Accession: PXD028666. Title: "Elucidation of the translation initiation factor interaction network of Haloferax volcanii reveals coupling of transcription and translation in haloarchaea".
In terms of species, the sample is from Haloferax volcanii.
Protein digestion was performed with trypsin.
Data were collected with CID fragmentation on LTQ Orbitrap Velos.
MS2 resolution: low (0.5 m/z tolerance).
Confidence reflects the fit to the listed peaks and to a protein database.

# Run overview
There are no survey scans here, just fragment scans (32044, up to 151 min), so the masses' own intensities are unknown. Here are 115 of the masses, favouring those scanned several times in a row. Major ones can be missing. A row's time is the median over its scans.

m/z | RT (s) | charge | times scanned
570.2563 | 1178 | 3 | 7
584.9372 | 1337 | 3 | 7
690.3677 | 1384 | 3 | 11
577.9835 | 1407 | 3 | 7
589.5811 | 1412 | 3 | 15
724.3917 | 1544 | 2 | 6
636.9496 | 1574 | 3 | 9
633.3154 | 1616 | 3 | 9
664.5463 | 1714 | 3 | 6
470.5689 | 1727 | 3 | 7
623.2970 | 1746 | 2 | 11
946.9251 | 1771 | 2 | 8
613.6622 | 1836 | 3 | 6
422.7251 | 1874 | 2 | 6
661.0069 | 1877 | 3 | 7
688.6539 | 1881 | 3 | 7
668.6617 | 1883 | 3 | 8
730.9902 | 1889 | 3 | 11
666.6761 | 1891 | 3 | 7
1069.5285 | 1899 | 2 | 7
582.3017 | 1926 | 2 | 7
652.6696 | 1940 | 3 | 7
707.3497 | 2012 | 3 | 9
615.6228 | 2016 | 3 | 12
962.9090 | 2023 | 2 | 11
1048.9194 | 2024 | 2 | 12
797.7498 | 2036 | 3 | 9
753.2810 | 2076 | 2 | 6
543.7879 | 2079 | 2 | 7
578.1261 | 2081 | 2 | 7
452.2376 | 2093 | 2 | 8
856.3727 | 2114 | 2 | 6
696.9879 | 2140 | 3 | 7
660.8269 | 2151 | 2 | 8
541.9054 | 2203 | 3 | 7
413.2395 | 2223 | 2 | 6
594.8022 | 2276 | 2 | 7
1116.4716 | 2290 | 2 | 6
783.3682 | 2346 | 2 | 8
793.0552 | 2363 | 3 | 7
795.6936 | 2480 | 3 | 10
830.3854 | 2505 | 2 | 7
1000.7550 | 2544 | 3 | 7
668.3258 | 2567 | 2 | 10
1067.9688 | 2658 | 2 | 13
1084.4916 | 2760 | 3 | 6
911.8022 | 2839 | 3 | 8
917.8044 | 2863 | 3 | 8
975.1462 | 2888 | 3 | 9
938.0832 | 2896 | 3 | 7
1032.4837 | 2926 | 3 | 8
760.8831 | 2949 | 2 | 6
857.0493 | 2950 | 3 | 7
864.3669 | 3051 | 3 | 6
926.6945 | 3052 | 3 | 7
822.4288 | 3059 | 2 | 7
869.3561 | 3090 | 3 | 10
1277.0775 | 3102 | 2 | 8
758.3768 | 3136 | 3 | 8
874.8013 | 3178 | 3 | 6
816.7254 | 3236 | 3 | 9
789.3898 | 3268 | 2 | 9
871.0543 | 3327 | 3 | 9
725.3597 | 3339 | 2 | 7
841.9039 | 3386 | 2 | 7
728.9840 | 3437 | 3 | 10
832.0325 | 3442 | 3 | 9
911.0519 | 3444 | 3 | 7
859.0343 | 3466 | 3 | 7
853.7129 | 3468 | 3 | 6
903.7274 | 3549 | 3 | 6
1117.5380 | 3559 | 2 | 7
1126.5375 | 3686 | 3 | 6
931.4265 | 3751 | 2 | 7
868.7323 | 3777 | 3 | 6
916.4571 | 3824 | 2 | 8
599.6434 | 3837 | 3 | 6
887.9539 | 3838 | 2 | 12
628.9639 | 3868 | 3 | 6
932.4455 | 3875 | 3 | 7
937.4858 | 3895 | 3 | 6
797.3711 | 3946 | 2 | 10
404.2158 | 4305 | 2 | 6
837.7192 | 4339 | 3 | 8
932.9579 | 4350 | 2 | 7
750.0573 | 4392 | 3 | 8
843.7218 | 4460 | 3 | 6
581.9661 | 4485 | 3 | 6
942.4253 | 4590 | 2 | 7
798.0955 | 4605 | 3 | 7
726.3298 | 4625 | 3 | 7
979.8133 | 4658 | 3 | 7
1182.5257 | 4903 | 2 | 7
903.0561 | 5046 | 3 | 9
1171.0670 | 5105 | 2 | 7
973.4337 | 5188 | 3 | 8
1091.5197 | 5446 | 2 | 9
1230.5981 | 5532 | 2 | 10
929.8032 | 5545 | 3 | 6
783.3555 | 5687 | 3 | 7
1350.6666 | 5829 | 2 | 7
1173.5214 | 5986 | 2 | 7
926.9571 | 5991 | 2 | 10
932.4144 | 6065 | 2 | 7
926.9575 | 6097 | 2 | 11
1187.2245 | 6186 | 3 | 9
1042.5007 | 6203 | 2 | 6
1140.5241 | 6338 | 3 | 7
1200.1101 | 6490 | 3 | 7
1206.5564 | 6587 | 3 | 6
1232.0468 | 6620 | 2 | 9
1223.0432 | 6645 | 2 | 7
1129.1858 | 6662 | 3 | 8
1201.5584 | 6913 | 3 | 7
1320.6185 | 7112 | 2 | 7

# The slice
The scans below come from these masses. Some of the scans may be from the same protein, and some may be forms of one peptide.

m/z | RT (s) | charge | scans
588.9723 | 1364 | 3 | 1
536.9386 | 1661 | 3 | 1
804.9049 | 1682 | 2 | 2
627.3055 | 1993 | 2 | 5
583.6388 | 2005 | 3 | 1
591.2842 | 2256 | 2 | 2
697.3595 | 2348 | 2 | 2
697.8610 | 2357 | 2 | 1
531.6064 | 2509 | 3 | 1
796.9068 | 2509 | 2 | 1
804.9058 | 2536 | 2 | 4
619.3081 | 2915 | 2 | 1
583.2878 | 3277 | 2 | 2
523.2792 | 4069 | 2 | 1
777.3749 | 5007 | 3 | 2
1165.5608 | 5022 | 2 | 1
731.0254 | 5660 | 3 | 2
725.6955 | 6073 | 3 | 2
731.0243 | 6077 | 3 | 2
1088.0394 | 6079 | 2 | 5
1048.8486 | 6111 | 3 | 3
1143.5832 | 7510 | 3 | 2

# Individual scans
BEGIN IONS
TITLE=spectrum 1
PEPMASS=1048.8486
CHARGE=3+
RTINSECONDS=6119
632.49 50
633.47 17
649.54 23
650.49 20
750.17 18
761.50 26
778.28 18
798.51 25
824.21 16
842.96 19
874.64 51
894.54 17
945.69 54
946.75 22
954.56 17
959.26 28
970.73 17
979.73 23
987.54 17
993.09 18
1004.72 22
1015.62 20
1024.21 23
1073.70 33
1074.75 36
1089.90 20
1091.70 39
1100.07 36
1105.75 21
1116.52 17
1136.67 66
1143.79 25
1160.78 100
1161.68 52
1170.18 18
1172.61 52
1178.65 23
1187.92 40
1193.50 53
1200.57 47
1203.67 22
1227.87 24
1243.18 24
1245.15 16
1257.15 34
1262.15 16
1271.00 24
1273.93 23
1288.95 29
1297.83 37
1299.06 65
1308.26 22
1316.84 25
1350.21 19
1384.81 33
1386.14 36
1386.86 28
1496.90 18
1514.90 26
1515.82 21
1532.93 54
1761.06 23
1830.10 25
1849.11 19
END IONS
Proposed peptide: LSTLEDRTSALESEVESHSQALETLNER (confident, 99%)
From: a variant or close relative of HTH domain protein (HVO_C0081, D4H0G1)
Assignments: 1160.78 -> y10 | 1532.93 -> b14 | 945.69 -> y8 | 1161.68 -> y10 isotope | 874.64 -> y7 | 632.49 -> y5 | 1187.92 -> b11 | 1091.70 -> b20-18^2+ | 1297.83 -> y11 | 1074.75 -> b10 | 1257.15 -> b23^2+ | 1073.70 -> y9 | 1384.81 -> y12 | 1386.86 -> b13-17 | 761.50 -> y6 | 1514.90 -> b14-18 | 1143.79 -> y10-17 | 1316.84 -> b12 | 649.54 -> y11^2+ | 1761.06 -> b16 | 979.73 -> y17^2+ | 946.75 -> y8 isotope | 1515.82 -> b14-18 isotope | 1496.90 -> y13-17 | 993.09 -> b18^2+ | 633.47 -> y5 isotope | 970.73 -> y17-18^2+

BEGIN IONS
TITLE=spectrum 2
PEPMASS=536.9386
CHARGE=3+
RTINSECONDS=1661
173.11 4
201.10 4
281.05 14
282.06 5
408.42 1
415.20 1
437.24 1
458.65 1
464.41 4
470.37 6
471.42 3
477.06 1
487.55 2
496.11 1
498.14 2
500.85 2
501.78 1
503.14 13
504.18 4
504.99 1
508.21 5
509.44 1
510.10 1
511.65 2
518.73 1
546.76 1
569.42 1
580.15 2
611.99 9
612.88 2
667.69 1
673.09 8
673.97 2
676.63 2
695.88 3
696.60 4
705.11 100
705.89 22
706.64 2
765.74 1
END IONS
Proposed peptide: SIGEM[+15.9949]TTSNLGKQAR (fairly confident, 90%)
From: HTH domain protein (HVO_C0081, D4H0G1)
Assignments: 705.11 -> y13^2+ | 611.99 -> y11^2+ | 470.37 -> y13^3+ | 201.10 -> b2 | 173.11 -> a2 | 695.88 -> y13-18^2+ | 676.63 -> y12^2+

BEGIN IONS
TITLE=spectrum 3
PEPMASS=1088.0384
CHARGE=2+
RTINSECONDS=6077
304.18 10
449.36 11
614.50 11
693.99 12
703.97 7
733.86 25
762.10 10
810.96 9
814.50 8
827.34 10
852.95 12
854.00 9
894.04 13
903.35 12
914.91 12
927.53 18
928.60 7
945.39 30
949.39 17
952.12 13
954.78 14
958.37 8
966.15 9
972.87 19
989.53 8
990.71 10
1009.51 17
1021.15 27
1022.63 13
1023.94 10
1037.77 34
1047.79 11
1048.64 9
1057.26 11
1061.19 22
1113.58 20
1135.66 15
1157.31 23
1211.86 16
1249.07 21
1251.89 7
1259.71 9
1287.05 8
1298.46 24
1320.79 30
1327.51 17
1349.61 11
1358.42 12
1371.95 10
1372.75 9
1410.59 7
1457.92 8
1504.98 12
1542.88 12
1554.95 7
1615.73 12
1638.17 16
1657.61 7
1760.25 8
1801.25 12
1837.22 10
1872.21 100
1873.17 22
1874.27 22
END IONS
Proposed peptide: MEQLNETQREILSALDER (fairly confident, 90%)
From: HTH domain protein (HVO_C0081, D4H0G1)
Assignments: 1872.21 -> b16 | 1873.17 -> b16 isotope | 1113.58 -> b9-17 | 1022.63 -> y17^2+ | 894.04 -> y15^2+ | 304.18 -> y2 | 1259.71 -> b10 | 958.37 -> y16^2+ | 1457.92 -> a12 | 1554.95 -> b13-18

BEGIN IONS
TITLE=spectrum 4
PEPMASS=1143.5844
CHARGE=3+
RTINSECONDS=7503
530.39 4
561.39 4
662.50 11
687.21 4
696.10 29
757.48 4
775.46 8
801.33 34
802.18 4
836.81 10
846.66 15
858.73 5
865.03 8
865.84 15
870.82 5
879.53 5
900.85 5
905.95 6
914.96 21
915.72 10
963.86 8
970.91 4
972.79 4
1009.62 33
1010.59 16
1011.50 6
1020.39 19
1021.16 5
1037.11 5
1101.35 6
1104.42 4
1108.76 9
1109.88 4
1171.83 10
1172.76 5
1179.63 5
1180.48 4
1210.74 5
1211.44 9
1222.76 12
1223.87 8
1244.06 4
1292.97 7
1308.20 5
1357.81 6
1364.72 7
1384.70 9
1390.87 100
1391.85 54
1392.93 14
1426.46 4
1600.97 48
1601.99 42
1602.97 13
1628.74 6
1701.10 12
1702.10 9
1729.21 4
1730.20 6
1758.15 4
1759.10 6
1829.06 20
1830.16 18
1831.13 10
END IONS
Proposed peptide: SLAEMGLIEKVGEEDVGAPIPANVYALTAEGER (confident, 99%)
From: HTH domain protein (HVO_C0081, D4H0G1)
Assignments: 1390.87 -> y13 | 1391.85 -> y13 isotope | 1600.97 -> y15 | 801.33 -> y15^2+ or b15^2+ | 1009.62 -> y9 | 696.10 -> y13^2+ | 914.96 -> y18^2+ or b18^2+ | 1829.06 -> b18 | 1020.39 -> b20^2+ | 1830.16 -> b18 isotope | 1010.59 -> y9 isotope | 846.66 -> y8 | 1701.10 -> b16 | 1222.76 -> y11 | 662.50 -> y6 | 1171.83 -> b11 | 836.81 -> y16^2+ | 1384.70 -> b27^2+ | 1702.10 -> b16 isotope | 1108.76 -> y10 | 865.03 -> y17^2+ | 963.86 -> b19^2+ | 775.46 -> y7 | 1223.87 -> y11 isotope | 1357.81 -> b13 | 1101.35 -> y21^2+ | 1172.76 -> b11 isotope | 879.53 -> b17^2+ | 757.48 -> y7-18 | 1729.21 -> y17 | 1758.15 -> b17 | 1104.42 -> b22^2+ | 1109.88 -> y10 isotope | 561.39 -> y5

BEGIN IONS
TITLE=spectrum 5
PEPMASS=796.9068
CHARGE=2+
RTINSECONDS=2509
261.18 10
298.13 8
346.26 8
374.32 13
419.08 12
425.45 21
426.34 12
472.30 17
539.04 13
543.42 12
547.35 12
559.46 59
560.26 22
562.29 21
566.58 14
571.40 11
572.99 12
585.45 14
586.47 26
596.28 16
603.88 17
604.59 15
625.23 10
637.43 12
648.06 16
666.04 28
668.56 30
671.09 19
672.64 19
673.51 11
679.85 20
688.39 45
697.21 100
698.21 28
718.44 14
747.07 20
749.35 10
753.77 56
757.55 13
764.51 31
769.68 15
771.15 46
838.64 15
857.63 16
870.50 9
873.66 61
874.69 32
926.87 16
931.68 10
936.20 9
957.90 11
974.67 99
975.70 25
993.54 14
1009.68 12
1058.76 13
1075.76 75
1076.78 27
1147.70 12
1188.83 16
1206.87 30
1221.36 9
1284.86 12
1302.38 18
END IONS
Proposed peptide: SIGEMTTSNLGKQAR (confident, 99%)
From: HTH domain protein (HVO_C0081, D4H0G1)
Assignments: 697.21 -> y13^2+ | 974.67 -> y9 | 1075.76 -> y10 | 873.66 -> y8 | 559.46 -> y5 | 753.77 -> y14^2+ | 874.69 -> y8 isotope | 1206.87 -> y11 | 668.56 -> y12^2+ | 1076.78 -> y10 isotope | 975.70 -> y9 isotope | 560.26 -> y5 isotope | 672.64 -> y6 | 374.32 -> y3 | 673.51 -> y6 isotope

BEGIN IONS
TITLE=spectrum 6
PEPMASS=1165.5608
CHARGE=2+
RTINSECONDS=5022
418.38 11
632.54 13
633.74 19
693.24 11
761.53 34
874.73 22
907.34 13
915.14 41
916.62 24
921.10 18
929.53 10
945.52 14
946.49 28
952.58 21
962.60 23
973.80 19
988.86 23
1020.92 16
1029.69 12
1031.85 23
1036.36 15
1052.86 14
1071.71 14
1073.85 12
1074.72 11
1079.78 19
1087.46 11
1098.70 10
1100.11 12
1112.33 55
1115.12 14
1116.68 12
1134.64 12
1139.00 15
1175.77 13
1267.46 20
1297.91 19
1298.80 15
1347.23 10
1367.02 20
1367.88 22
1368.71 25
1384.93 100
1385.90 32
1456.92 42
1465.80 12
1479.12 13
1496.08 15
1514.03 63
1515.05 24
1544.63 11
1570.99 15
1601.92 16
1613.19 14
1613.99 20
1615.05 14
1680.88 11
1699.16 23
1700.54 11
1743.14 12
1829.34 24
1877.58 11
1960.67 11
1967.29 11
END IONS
Relative to scan 1, this peptide measures about 814.42 Da lighter. The peaks in common include that scan's y5, y6, y7, y8, y9, y11 and y12. Moved by the same mass: scan 1's b16 to 946.49 (b9 here).
Proposed peptide: TSALESEVESHSQALETLNER (confident, 99%)
From: a variant or close relative of HTH domain protein (HVO_C0081, D4H0G1)
Assignments: 1384.93 -> y12 | 1514.03 -> y13 | 1456.92 -> b14 | 915.14 -> y16^2+ | 761.53 -> y6 | 946.49 -> b9 | 1368.71 -> b13-17 | 1515.05 -> y13 isotope | 1829.34 -> y16 | 1699.16 -> b16 | 874.73 -> y7 | 1367.88 -> b13-18 or y12-17 | 1297.91 -> y11 | 1036.36 -> y18^2+ | 1298.80 -> y11 isotope | 945.52 -> y8 | 1071.71 -> y19^2+ | 1613.19 -> y14 | 632.54 -> y5 | 1073.85 -> y9 | 418.38 -> y3 | 693.24 -> y12^2+ | 1680.88 -> b16-18

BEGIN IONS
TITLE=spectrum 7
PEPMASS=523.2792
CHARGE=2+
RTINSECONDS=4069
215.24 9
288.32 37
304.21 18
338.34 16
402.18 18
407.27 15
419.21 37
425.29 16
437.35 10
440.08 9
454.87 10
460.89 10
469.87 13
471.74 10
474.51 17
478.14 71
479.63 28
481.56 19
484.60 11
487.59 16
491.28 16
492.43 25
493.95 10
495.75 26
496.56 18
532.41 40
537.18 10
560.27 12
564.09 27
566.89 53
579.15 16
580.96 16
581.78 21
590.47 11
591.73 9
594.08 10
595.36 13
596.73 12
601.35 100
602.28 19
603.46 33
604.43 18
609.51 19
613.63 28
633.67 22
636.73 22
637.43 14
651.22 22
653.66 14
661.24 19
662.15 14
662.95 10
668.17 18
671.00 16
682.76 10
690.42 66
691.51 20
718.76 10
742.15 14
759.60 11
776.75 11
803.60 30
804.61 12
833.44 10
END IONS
Proposed peptide: EILSALDER (confident, 99%)
From: HTH domain protein (HVO_C0081, D4H0G1)
Assignments: 690.42 -> y6 | 532.41 -> y4 | 419.21 -> y3 | 603.46 -> y5 | 803.60 -> y7 | 691.51 -> y6 isotope | 609.51 -> b6-18 | 304.21 -> y2 | 338.34 -> b3-18 | 804.61 -> y7 isotope | 215.24 -> a2

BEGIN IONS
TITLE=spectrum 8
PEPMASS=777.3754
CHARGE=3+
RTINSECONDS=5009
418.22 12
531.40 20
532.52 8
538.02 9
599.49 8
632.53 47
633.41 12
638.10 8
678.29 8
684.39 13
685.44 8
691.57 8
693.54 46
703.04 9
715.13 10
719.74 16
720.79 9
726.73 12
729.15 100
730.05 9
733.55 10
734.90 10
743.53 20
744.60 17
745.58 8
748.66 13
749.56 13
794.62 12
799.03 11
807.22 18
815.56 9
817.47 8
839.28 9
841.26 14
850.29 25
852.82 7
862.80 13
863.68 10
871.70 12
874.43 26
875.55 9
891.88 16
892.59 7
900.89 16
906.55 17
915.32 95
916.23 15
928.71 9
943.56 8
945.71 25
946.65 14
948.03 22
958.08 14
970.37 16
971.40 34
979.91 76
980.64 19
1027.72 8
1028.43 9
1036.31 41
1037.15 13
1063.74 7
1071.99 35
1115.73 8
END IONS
The same neutral mass as scan 6, at another charge and at about the same time. Shared peaks include scan 6's y3, y5, y7, y8, y16^2+, y18^2+ and y19^2+.
Proposed peptide: TSALESEVESHSQALETLNER (confident, 99%)
From: a variant or close relative of HTH domain protein (HVO_C0081, D4H0G1)
Assignments: 729.15 -> b14^2+ | 915.32 -> y16^2+ | 979.91 -> y17^2+ | 632.53 -> y5 | 1036.31 -> y18^2+ | 1071.99 -> y19^2+ | 874.43 -> y7 | 850.29 -> b16^2+ | 945.71 -> y8 | 531.40 -> y4 | 743.53 -> y6-18 | 807.22 -> y14^2+ | 900.89 -> b17^2+ | 871.70 -> y15^2+ | 418.22 -> y3 | 633.41 -> y5 isotope | 875.55 -> y7 isotope | 817.47 -> b8 | 532.52 -> y4 isotope

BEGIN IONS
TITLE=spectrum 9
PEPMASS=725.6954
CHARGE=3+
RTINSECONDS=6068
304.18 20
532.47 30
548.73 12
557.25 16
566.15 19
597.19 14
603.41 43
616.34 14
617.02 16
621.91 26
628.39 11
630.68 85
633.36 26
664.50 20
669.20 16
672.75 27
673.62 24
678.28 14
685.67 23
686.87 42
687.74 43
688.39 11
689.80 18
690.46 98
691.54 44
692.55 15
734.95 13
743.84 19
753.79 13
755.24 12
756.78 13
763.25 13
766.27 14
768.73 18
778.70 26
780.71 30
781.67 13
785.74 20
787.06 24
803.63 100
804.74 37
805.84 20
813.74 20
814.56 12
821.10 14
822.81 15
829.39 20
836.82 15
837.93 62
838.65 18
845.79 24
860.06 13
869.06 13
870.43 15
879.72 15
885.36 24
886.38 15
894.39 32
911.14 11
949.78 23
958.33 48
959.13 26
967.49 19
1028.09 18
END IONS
The same neutral mass as scan 3, in a different charge state and at about the same time. Shared peaks include scan 3's y2, y15^2+ and y16^2+.
Proposed peptide: MEQLNETQREILSALDER (confident, 99%)
From: HTH domain protein (HVO_C0081, D4H0G1)
Assignments: 803.63 -> y7 | 690.46 -> y6 | 630.68 -> b10^2+ | 958.33 -> y16^2+ | 691.54 -> y6 isotope | 603.41 -> y5 | 686.87 -> b11^2+ | 804.74 -> y7 isotope | 894.39 -> y15^2+ | 532.47 -> y4 | 780.71 -> y13^2+ | 787.06 -> b13^2+ | 304.18 -> y2 | 743.84 -> b12^2+ | 566.15 -> b9^2+ | 822.81 -> b14^2+ | 616.34 -> b5

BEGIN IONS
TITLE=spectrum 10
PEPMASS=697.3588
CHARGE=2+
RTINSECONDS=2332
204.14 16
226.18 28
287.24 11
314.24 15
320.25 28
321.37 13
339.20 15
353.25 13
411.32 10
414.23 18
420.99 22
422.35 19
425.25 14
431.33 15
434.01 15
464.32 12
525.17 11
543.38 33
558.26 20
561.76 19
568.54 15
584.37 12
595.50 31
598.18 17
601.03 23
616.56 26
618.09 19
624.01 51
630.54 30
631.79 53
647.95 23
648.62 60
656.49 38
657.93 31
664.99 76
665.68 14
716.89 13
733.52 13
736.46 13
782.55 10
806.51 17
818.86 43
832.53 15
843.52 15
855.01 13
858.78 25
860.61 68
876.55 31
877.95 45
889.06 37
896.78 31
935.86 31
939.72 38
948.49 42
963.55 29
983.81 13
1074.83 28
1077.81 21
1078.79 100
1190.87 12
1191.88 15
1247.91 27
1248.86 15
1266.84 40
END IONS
Proposed peptide: RSIGEMTTSNLGK (confident, 99%)
From: HTH domain protein (HVO_C0081, D4H0G1)
Assignments: 656.49 -> b6-18 | 543.38 -> b5 | 876.55 -> b8 | 963.55 -> b9 | 226.18 -> b2-18 | 414.23 -> b4 or y4-17 | 204.14 -> y2 | 431.33 -> y4 | 339.20 -> b3-18 | 1190.87 -> b11

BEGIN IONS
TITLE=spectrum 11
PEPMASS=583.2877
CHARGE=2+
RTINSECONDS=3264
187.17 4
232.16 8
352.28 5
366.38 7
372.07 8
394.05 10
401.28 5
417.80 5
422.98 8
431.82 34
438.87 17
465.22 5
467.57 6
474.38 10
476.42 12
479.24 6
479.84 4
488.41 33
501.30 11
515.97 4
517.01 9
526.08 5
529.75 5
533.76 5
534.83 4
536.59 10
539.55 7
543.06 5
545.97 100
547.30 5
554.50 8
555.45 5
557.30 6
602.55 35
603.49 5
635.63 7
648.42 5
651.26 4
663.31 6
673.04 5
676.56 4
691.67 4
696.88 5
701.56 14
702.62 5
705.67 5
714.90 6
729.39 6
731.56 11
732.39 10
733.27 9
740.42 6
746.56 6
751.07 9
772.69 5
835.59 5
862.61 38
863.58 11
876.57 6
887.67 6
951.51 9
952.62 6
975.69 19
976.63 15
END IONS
Proposed peptide: TIHLHEMIDG (confident, 99%)
From: a variant or close relative of HTH domain protein (HVO_C0081, D4H0G1)
Assignments: 545.97 -> b9^2+ | 862.61 -> b7 | 602.55 -> b5 | 431.82 -> b7^2+ | 488.41 -> b8^2+ | 975.69 -> b8 | 976.63 -> b8 isotope | 701.56 -> y6 | 476.42 -> y8^2+ | 731.56 -> b6 | 863.58 -> b7 isotope | 951.51 -> y8 | 952.62 -> y8 isotope | 603.49 -> b5 isotope | 702.62 -> y6 isotope | 352.28 -> b3

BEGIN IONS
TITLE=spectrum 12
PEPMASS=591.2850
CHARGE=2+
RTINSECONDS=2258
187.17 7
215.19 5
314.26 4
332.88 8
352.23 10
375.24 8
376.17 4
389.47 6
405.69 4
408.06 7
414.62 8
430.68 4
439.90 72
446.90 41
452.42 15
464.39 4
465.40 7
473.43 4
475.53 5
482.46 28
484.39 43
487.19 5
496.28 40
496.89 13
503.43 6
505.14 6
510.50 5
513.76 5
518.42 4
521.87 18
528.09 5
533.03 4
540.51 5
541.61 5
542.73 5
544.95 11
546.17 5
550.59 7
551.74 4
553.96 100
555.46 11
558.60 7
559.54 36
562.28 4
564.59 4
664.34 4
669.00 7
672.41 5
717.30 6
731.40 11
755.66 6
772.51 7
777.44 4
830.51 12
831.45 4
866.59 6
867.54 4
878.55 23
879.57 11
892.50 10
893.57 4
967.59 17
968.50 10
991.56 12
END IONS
Relative to scan 11, the neutral mass is about 15.99 Da heavier. Recurring here: scan 11's b3 and b6. Moved by the same mass, divided by the ion's charge: scan 11's b7 to 878.55, b7^2+ to 439.90, b8 to 991.56, b8^2+ to 496.28, b9^2+ to 553.96.
Proposed peptide: TIHLHEM[+15.9949]IDG (confident, 99%)
From: a variant or close relative of HTH domain protein (HVO_C0081, D4H0G1)
Assignments: 553.96 -> b9^2+ | 439.90 -> b7^2+ | 484.39 -> y8^2+ | 496.28 -> b8^2+ | 878.55 -> b7 | 967.59 -> y8 | 830.51 -> y7 | 991.56 -> b8 | 879.57 -> b7 isotope | 731.40 -> b6 | 352.23 -> b3 | 968.50 -> y8 isotope | 187.17 -> a2 | 465.40 -> b4 | 717.30 -> y6 | 215.19 -> b2 | 831.45 -> y7 isotope | 562.28 -> y5-18

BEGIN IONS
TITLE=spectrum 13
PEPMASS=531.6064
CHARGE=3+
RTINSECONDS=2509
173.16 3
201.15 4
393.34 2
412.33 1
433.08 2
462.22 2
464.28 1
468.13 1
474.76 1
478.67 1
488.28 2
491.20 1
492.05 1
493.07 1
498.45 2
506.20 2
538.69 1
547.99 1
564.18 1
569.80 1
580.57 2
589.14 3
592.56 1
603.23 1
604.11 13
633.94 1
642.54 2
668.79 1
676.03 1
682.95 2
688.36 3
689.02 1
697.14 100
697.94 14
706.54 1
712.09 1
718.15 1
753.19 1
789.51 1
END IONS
Against scan 2, this peptide measures about 16.00 Da lighter. Shared peaks include scan 2's b2. Shifted by that mass, divided by the ion's charge: scan 2's y11^2+ to 604.11, y13^2+ to 697.14.
Proposed peptide: SIGEMTTSNLGKQAR (fairly confident, 90%)
From: HTH domain protein (HVO_C0081, D4H0G1)
Assignments: 697.14 -> y13^2+ | 604.11 -> y11^2+ | 201.15 -> b2 | 173.16 -> a2

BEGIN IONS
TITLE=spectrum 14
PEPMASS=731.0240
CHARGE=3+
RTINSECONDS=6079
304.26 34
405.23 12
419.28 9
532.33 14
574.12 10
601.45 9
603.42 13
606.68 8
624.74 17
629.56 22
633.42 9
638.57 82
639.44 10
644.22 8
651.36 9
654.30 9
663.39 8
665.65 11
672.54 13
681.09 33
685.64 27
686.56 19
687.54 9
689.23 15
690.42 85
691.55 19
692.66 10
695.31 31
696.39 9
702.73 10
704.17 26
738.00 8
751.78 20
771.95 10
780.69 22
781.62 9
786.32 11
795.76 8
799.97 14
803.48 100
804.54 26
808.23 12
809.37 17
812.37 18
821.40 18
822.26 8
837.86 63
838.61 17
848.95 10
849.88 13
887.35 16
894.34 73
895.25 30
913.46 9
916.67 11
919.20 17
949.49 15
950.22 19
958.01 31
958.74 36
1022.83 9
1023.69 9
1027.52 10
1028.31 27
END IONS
Against scan 9, this peptide measures about 15.99 Da heavier. Recurring here: that scan's y2, y4, y5, y6, y7, y13^2+, y15^2+ and y16^2+. Shifted by that mass, divided by the ion's charge: that scan's b9^2+ to 574.12, b10^2+ to 638.57, b11^2+ to 695.31.
Proposed peptide: M[+15.9949]EQLNETQREILSALDER (confident, 99%)
From: HTH domain protein (HVO_C0081, D4H0G1)
Assignments: 803.48 -> y7 | 690.42 -> y6 | 638.57 -> b10^2+ | 894.34 -> y15^2+ | 837.86 -> y14^2+ | 304.26 -> y2 | 695.31 -> b11^2+ | 958.01 -> y16^2+ | 804.54 -> y7 isotope | 780.69 -> y13^2+ | 691.55 -> y6 isotope | 887.35 -> b15^2+ | 532.33 -> y4 | 603.42 -> y5 | 405.23 -> b3 | 665.65 -> y11^2+ | 916.67 -> y8 | 574.12 -> b9^2+ | 601.45 -> y10^2+ | 1022.83 -> y17^2+ | 419.28 -> y3

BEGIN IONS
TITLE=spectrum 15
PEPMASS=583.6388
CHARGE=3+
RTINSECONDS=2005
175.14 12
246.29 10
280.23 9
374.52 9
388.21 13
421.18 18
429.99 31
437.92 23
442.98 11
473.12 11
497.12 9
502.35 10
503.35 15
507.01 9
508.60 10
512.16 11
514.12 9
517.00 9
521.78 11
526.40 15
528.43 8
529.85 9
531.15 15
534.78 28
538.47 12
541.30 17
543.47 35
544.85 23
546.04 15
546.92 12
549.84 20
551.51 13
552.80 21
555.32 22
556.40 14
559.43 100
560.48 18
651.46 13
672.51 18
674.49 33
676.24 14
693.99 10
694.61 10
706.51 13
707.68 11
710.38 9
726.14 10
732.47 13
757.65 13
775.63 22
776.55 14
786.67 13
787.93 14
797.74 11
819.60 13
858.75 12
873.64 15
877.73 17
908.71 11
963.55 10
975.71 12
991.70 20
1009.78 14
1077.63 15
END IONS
Against scan 5, this peptide measures about 156.10 Da heavier. The peaks in common include scan 5's y5, y6 and y8.
Proposed peptide: RSIGEMTTSNLGKQAR (confident, 99%)
From: HTH domain protein (HVO_C0081, D4H0G1)
Assignments: 559.43 -> y5 | 543.47 -> b5 | 674.49 -> b6 | 429.99 -> b8-18^2+ | 672.51 -> y6 | 560.48 -> y5 isotope | 1077.63 -> b10 | 873.64 -> y8 | 787.93 -> b15^2+ or y15-18^2+ | 786.67 -> y7 | 538.47 -> y10^2+ | 175.14 -> y1 | 246.29 -> y2 | 963.55 -> b9 | 502.35 -> y4

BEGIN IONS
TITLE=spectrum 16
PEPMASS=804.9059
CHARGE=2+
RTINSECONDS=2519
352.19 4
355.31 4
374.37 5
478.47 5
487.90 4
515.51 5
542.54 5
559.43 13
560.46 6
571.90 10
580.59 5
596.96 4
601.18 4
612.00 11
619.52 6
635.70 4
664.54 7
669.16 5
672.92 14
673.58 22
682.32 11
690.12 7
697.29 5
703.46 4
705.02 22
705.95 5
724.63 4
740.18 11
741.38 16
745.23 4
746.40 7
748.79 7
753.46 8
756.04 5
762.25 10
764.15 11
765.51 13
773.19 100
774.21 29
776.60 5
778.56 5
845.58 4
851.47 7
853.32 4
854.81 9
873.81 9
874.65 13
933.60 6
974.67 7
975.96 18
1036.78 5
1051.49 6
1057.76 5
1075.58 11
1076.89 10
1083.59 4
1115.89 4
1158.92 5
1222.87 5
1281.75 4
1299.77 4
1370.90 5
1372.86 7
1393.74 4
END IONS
Against scan 5, the neutral mass is about 16.00 Da heavier. The peaks in common include that scan's y3, y5, y8, y9 and y10. Moved by the same mass, divided by the ion's charge: that scan's y11 to 1222.87, y13^2+ to 705.02.
Proposed peptide: SIGEM[+15.9949]TTSNLGKQAR (confident, 99%)
From: HTH domain protein (HVO_C0081, D4H0G1)
Assignments: 705.02 -> y13^2+ | 559.43 -> y5 | 682.32 -> b13^2+ | 1075.58 -> y10 | 612.00 -> y11^2+ | 873.81 -> y8 | 974.67 -> y9 | 560.46 -> y5 isotope | 374.37 -> y3 | 1222.87 -> y11 | 1057.76 -> y10-18 | 487.90 -> y9^2+

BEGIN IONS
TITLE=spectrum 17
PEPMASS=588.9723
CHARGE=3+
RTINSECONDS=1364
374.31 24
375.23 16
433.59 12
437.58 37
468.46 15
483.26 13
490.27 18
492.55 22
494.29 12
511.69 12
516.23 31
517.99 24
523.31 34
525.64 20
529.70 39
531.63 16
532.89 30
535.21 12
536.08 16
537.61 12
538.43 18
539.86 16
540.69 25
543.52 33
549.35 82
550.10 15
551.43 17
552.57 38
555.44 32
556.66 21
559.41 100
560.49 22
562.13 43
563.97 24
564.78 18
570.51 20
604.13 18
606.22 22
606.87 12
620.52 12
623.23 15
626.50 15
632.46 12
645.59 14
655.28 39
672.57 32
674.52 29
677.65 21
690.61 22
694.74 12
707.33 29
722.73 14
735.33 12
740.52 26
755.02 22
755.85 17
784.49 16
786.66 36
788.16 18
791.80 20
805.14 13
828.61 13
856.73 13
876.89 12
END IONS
Relative to scan 15, the neutral mass is about 16.00 Da heavier. The peaks in common include that scan's b5, y5, y6 and y7.
Proposed peptide: RSIGEM[+15.9949]TTSNLGKQAR (confident, 99%)
From: HTH domain protein (HVO_C0081, D4H0G1)
Assignments: 559.41 -> y5 | 437.58 -> y8^2+ | 786.66 -> y7 | 543.52 -> b5 | 672.57 -> y6 | 374.31 -> y3 | 560.49 -> y5 isotope | 604.13 -> b11^2+ | 538.43 -> y10^2+ or b10-18^2+ | 805.14 -> y15^2+ | 632.46 -> b12^2+

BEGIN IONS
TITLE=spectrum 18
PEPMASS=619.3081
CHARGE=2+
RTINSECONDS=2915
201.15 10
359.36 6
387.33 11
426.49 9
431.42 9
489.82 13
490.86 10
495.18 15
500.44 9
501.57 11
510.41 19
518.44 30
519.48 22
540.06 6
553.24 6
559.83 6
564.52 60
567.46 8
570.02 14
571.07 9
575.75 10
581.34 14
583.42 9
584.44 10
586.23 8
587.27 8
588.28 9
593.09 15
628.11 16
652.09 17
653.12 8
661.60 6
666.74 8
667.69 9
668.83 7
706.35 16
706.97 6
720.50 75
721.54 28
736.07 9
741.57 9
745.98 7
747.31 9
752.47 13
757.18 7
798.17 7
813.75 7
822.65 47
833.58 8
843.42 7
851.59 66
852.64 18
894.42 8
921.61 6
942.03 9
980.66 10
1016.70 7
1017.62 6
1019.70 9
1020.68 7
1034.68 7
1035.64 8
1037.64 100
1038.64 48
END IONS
Against scan 10, this peptide measures about 156.10 Da lighter. The peaks in common include that scan's y4. Moved by the same mass: scan 10's b5 to 387.33 (b4 here), b11 to 1034.68 (b10 here).
Proposed peptide: SIGEMTTSNLGK (confident, 99%)
From: HTH domain protein (HVO_C0081, D4H0G1)
Assignments: 1037.64 -> y10 | 720.50 -> y7 | 851.59 -> y8 | 1038.64 -> y10 isotope | 518.44 -> y5 or b5 | 721.54 -> y7 isotope | 852.64 -> y8 isotope | 387.33 -> b4 | 201.15 -> b2 | 980.66 -> y9 | 426.49 -> y8^2+ | 431.42 -> y4 | 500.44 -> y5-18 or b5-18 | 833.58 -> y8-18 | 1034.68 -> b10 | 1016.70 -> b10-18 | 359.36 -> a4 | 921.61 -> b9

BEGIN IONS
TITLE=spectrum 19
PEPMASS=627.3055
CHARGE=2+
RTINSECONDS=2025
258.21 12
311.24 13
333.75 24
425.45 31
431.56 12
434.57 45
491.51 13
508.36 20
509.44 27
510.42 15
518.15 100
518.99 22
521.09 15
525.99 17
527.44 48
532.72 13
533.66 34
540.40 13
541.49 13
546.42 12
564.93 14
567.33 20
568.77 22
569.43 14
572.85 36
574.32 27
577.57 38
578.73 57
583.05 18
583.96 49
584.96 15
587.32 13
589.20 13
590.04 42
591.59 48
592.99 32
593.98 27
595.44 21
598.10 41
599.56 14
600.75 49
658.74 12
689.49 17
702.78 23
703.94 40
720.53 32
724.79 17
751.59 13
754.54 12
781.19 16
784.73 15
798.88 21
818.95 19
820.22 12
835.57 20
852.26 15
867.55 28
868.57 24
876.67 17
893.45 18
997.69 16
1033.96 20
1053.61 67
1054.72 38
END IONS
Against scan 18, this peptide measures about 15.99 Da heavier. The peaks in common include that scan's y4 and y7. Moved by the same mass, divided by the ion's charge: scan 18's y8 to 867.55, y8^2+ to 434.57, y10 to 1053.61.
Proposed peptide: SIGEM[+15.9949]TTSNLGK (confident, 99%)
From: HTH domain protein (HVO_C0081, D4H0G1)
Assignments: 518.15 -> y5 | 1053.61 -> y10 | 583.96 -> y11^2+ | 527.44 -> y10^2+ | 434.57 -> y8^2+ | 1054.72 -> y10 isotope | 720.53 -> y7 | 867.55 -> y8 | 518.99 -> y5 isotope | 258.21 -> b3 | 431.56 -> y4

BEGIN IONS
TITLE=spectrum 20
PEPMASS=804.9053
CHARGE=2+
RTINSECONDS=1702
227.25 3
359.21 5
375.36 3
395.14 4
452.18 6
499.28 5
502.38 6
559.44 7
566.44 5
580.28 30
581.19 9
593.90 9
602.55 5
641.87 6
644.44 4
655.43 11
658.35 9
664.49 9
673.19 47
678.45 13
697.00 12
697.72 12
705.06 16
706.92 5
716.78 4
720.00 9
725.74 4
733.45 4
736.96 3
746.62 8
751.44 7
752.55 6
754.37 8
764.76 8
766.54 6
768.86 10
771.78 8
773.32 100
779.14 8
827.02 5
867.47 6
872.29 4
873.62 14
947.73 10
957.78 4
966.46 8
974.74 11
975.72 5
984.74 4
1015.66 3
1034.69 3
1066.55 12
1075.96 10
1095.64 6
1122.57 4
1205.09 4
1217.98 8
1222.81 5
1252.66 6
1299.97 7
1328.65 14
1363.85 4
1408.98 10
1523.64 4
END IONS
Same precursor as scan 16, but 14 min earlier. The peaks in common include that scan's y5, y8, y9, y10, y11 and y13^2+.
Proposed peptide: SIGEM[+15.9949]TTSNLGKQAR (confident, 99%)
From: HTH domain protein (HVO_C0081, D4H0G1)
Assignments: 705.06 -> y13^2+ | 873.62 -> y8 | 974.74 -> y9 | 1408.98 -> y13 | 1075.96 -> y10 | 1217.98 -> b12-18 | 559.44 -> y5 | 502.38 -> y4 | 1222.81 -> y11 | 975.72 -> y9 isotope | 957.78 -> y9-17 | 1363.85 -> b13

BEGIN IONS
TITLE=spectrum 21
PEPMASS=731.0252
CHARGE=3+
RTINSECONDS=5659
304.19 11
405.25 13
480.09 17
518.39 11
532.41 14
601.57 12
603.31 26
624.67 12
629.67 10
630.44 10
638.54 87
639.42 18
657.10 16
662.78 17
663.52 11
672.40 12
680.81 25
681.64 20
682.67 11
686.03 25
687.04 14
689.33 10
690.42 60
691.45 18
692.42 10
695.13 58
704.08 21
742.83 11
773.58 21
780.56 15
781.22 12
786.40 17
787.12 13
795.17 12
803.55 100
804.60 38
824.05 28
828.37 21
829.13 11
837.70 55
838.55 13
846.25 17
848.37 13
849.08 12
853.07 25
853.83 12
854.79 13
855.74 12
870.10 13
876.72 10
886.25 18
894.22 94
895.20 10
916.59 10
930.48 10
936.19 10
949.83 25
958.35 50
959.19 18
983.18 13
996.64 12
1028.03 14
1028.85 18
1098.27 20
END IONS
Same precursor as scan 14, but 7 min earlier. The peaks in common include scan 14's y6, y7, y8, y10^2+, y13^2+, y14^2+, y15^2+ and y16^2+.
Proposed peptide: M[+15.9949]EQLNETQREILSALDER (confident, 99%)
From: HTH domain protein (HVO_C0081, D4H0G1)
Assignments: 803.55 -> y7 | 894.22 -> y15^2+ | 638.54 -> b10^2+ | 690.42 -> y6 | 695.13 -> b11^2+ | 837.70 -> y14^2+ | 958.35 -> y16^2+ | 804.60 -> y7 isotope | 603.31 -> y5 | 691.45 -> y6 isotope | 780.56 -> y13^2+ | 532.41 -> y4 | 405.25 -> b3 | 795.17 -> b13^2+ | 672.40 -> y6-18 | 601.57 -> y10^2+ | 304.19 -> y2 | 518.39 -> b4 | 916.59 -> y8

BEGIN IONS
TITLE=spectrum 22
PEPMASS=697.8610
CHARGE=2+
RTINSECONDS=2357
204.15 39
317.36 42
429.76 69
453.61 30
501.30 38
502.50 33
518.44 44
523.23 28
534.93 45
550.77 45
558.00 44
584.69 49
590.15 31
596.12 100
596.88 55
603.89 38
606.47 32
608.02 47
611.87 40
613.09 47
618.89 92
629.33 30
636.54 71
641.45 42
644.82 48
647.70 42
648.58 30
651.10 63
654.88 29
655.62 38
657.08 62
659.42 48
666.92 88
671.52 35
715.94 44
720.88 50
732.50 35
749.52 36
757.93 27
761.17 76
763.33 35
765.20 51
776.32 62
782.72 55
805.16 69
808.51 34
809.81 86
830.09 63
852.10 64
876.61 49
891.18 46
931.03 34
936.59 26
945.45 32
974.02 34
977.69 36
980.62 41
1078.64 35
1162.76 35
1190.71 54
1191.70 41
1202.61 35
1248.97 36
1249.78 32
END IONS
Proposed peptide: RSIGEMTTSNLGK with an M+1 precursor (fairly confident, 90%)
From: HTH domain protein (HVO_C0081, D4H0G1)
Assignments: 1190.71 -> b11 | 876.61 -> b8 | 518.44 -> y5 | 317.36 -> y3 | 980.62 -> y9 | 1191.70 -> b11 isotope | 204.15 -> y2

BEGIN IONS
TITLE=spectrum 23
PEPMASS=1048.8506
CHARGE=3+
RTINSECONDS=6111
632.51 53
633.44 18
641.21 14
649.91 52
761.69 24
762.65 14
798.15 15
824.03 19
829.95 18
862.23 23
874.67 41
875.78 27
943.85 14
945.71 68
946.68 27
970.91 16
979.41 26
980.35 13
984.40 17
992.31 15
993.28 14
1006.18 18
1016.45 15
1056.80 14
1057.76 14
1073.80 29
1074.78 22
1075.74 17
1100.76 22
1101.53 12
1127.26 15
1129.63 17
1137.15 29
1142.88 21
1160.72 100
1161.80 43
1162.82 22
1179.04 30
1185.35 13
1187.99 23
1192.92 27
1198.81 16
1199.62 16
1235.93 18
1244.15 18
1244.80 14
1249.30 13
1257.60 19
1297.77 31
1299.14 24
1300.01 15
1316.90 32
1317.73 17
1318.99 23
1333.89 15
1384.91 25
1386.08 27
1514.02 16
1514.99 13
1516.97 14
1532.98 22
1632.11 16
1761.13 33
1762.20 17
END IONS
The same precursor as scan 1 and at about the same time. Recurring here: that scan's y5, y6, y7, y8, y9, y10, y11 and y12.
Proposed peptide: LSTLEDRTSALESEVESHSQALETLNER (fairly confident, 90%)
From: a variant or close relative of HTH domain protein (HVO_C0081, D4H0G1)
Assignments: 1160.72 -> y10 | 945.71 -> y8 | 632.51 -> y5 | 1161.80 -> y10 isotope | 874.67 -> y7 | 1761.13 -> b16 | 1316.90 -> b12 | 1297.77 -> y11 | 1073.80 -> y9 | 1192.92 -> b22^2+ | 875.78 -> y7 isotope | 946.68 -> y8 isotope | 1386.08 -> y12 isotope | 1384.91 -> y12 | 761.69 -> y6 | 1187.99 -> b11 | 1532.98 -> b14 | 1100.76 -> b20^2+ | 1257.60 -> b23^2+ | 633.44 -> y5 isotope | 984.40 -> b18-18^2+ | 1762.20 -> b16 isotope | 1317.73 -> b12 isotope | 1514.02 -> y13 | 1632.11 -> b15 | 1127.26 -> b21-18^2+ | 798.15 -> y14-18^2+ | 762.65 -> y6 isotope | 1057.76 -> b10-17 | 1056.80 -> b10-18 or y9-17

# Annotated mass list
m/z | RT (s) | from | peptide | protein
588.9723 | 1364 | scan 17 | RSIGEM[+15.9949]TTSNLGKQAR | HTH domain protein (D4H0G1)
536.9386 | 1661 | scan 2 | SIGEM[+15.9949]TTSNLGKQAR | HTH domain protein (D4H0G1)
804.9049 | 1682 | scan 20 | SIGEM[+15.9949]TTSNLGKQAR | HTH domain protein (D4H0G1)
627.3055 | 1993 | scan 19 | SIGEM[+15.9949]TTSNLGK | HTH domain protein (D4H0G1)
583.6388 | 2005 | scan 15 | RSIGEMTTSNLGKQAR | HTH domain protein (D4H0G1)
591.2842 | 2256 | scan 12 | TIHLHEM[+15.9949]IDG | a variant or close relative of HTH domain protein (D4H0G1)
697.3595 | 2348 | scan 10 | RSIGEMTTSNLGK | HTH domain protein (D4H0G1)
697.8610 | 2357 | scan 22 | RSIGEMTTSNLGK with an M+1 precursor | HTH domain protein (D4H0G1)
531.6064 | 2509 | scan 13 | SIGEMTTSNLGKQAR | HTH domain protein (D4H0G1)
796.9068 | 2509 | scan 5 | SIGEMTTSNLGKQAR | HTH domain protein (D4H0G1)
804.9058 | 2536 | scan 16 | SIGEM[+15.9949]TTSNLGKQAR | HTH domain protein (D4H0G1)
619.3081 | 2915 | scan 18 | SIGEMTTSNLGK | HTH domain protein (D4H0G1)
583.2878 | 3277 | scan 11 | TIHLHEMIDG | a variant or close relative of HTH domain protein (D4H0G1)
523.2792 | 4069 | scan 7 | EILSALDER | HTH domain protein (D4H0G1)
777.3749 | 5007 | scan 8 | TSALESEVESHSQALETLNER | a variant or close relative of HTH domain protein (D4H0G1)
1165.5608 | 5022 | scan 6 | TSALESEVESHSQALETLNER | a variant or close relative of HTH domain protein (D4H0G1)
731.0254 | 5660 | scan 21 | M[+15.9949]EQLNETQREILSALDER | HTH domain protein (D4H0G1)
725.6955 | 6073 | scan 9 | MEQLNETQREILSALDER | HTH domain protein (D4H0G1)
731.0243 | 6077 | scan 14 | M[+15.9949]EQLNETQREILSALDER | HTH domain protein (D4H0G1)
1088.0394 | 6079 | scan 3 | MEQLNETQREILSALDER | HTH domain protein (D4H0G1)
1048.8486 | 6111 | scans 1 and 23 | LSTLEDRTSALESEVESHSQALETLNER | a variant or close relative of HTH domain protein (D4H0G1)
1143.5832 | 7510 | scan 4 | SLAEMGLIEKVGEEDVGAPIPANVYALTAEGER | HTH domain protein (D4H0G1)

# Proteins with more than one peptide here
- Scans 1, 2, 3, 4, 5, 6, 7, 8, 9, 10, 11, 12, 13, 14, 15, 16, 17, 18, 19, 20, 21, 22 and 23: 10 peptides of HTH domain protein (HVO_C0081, D4H0G1) or of its close relatives.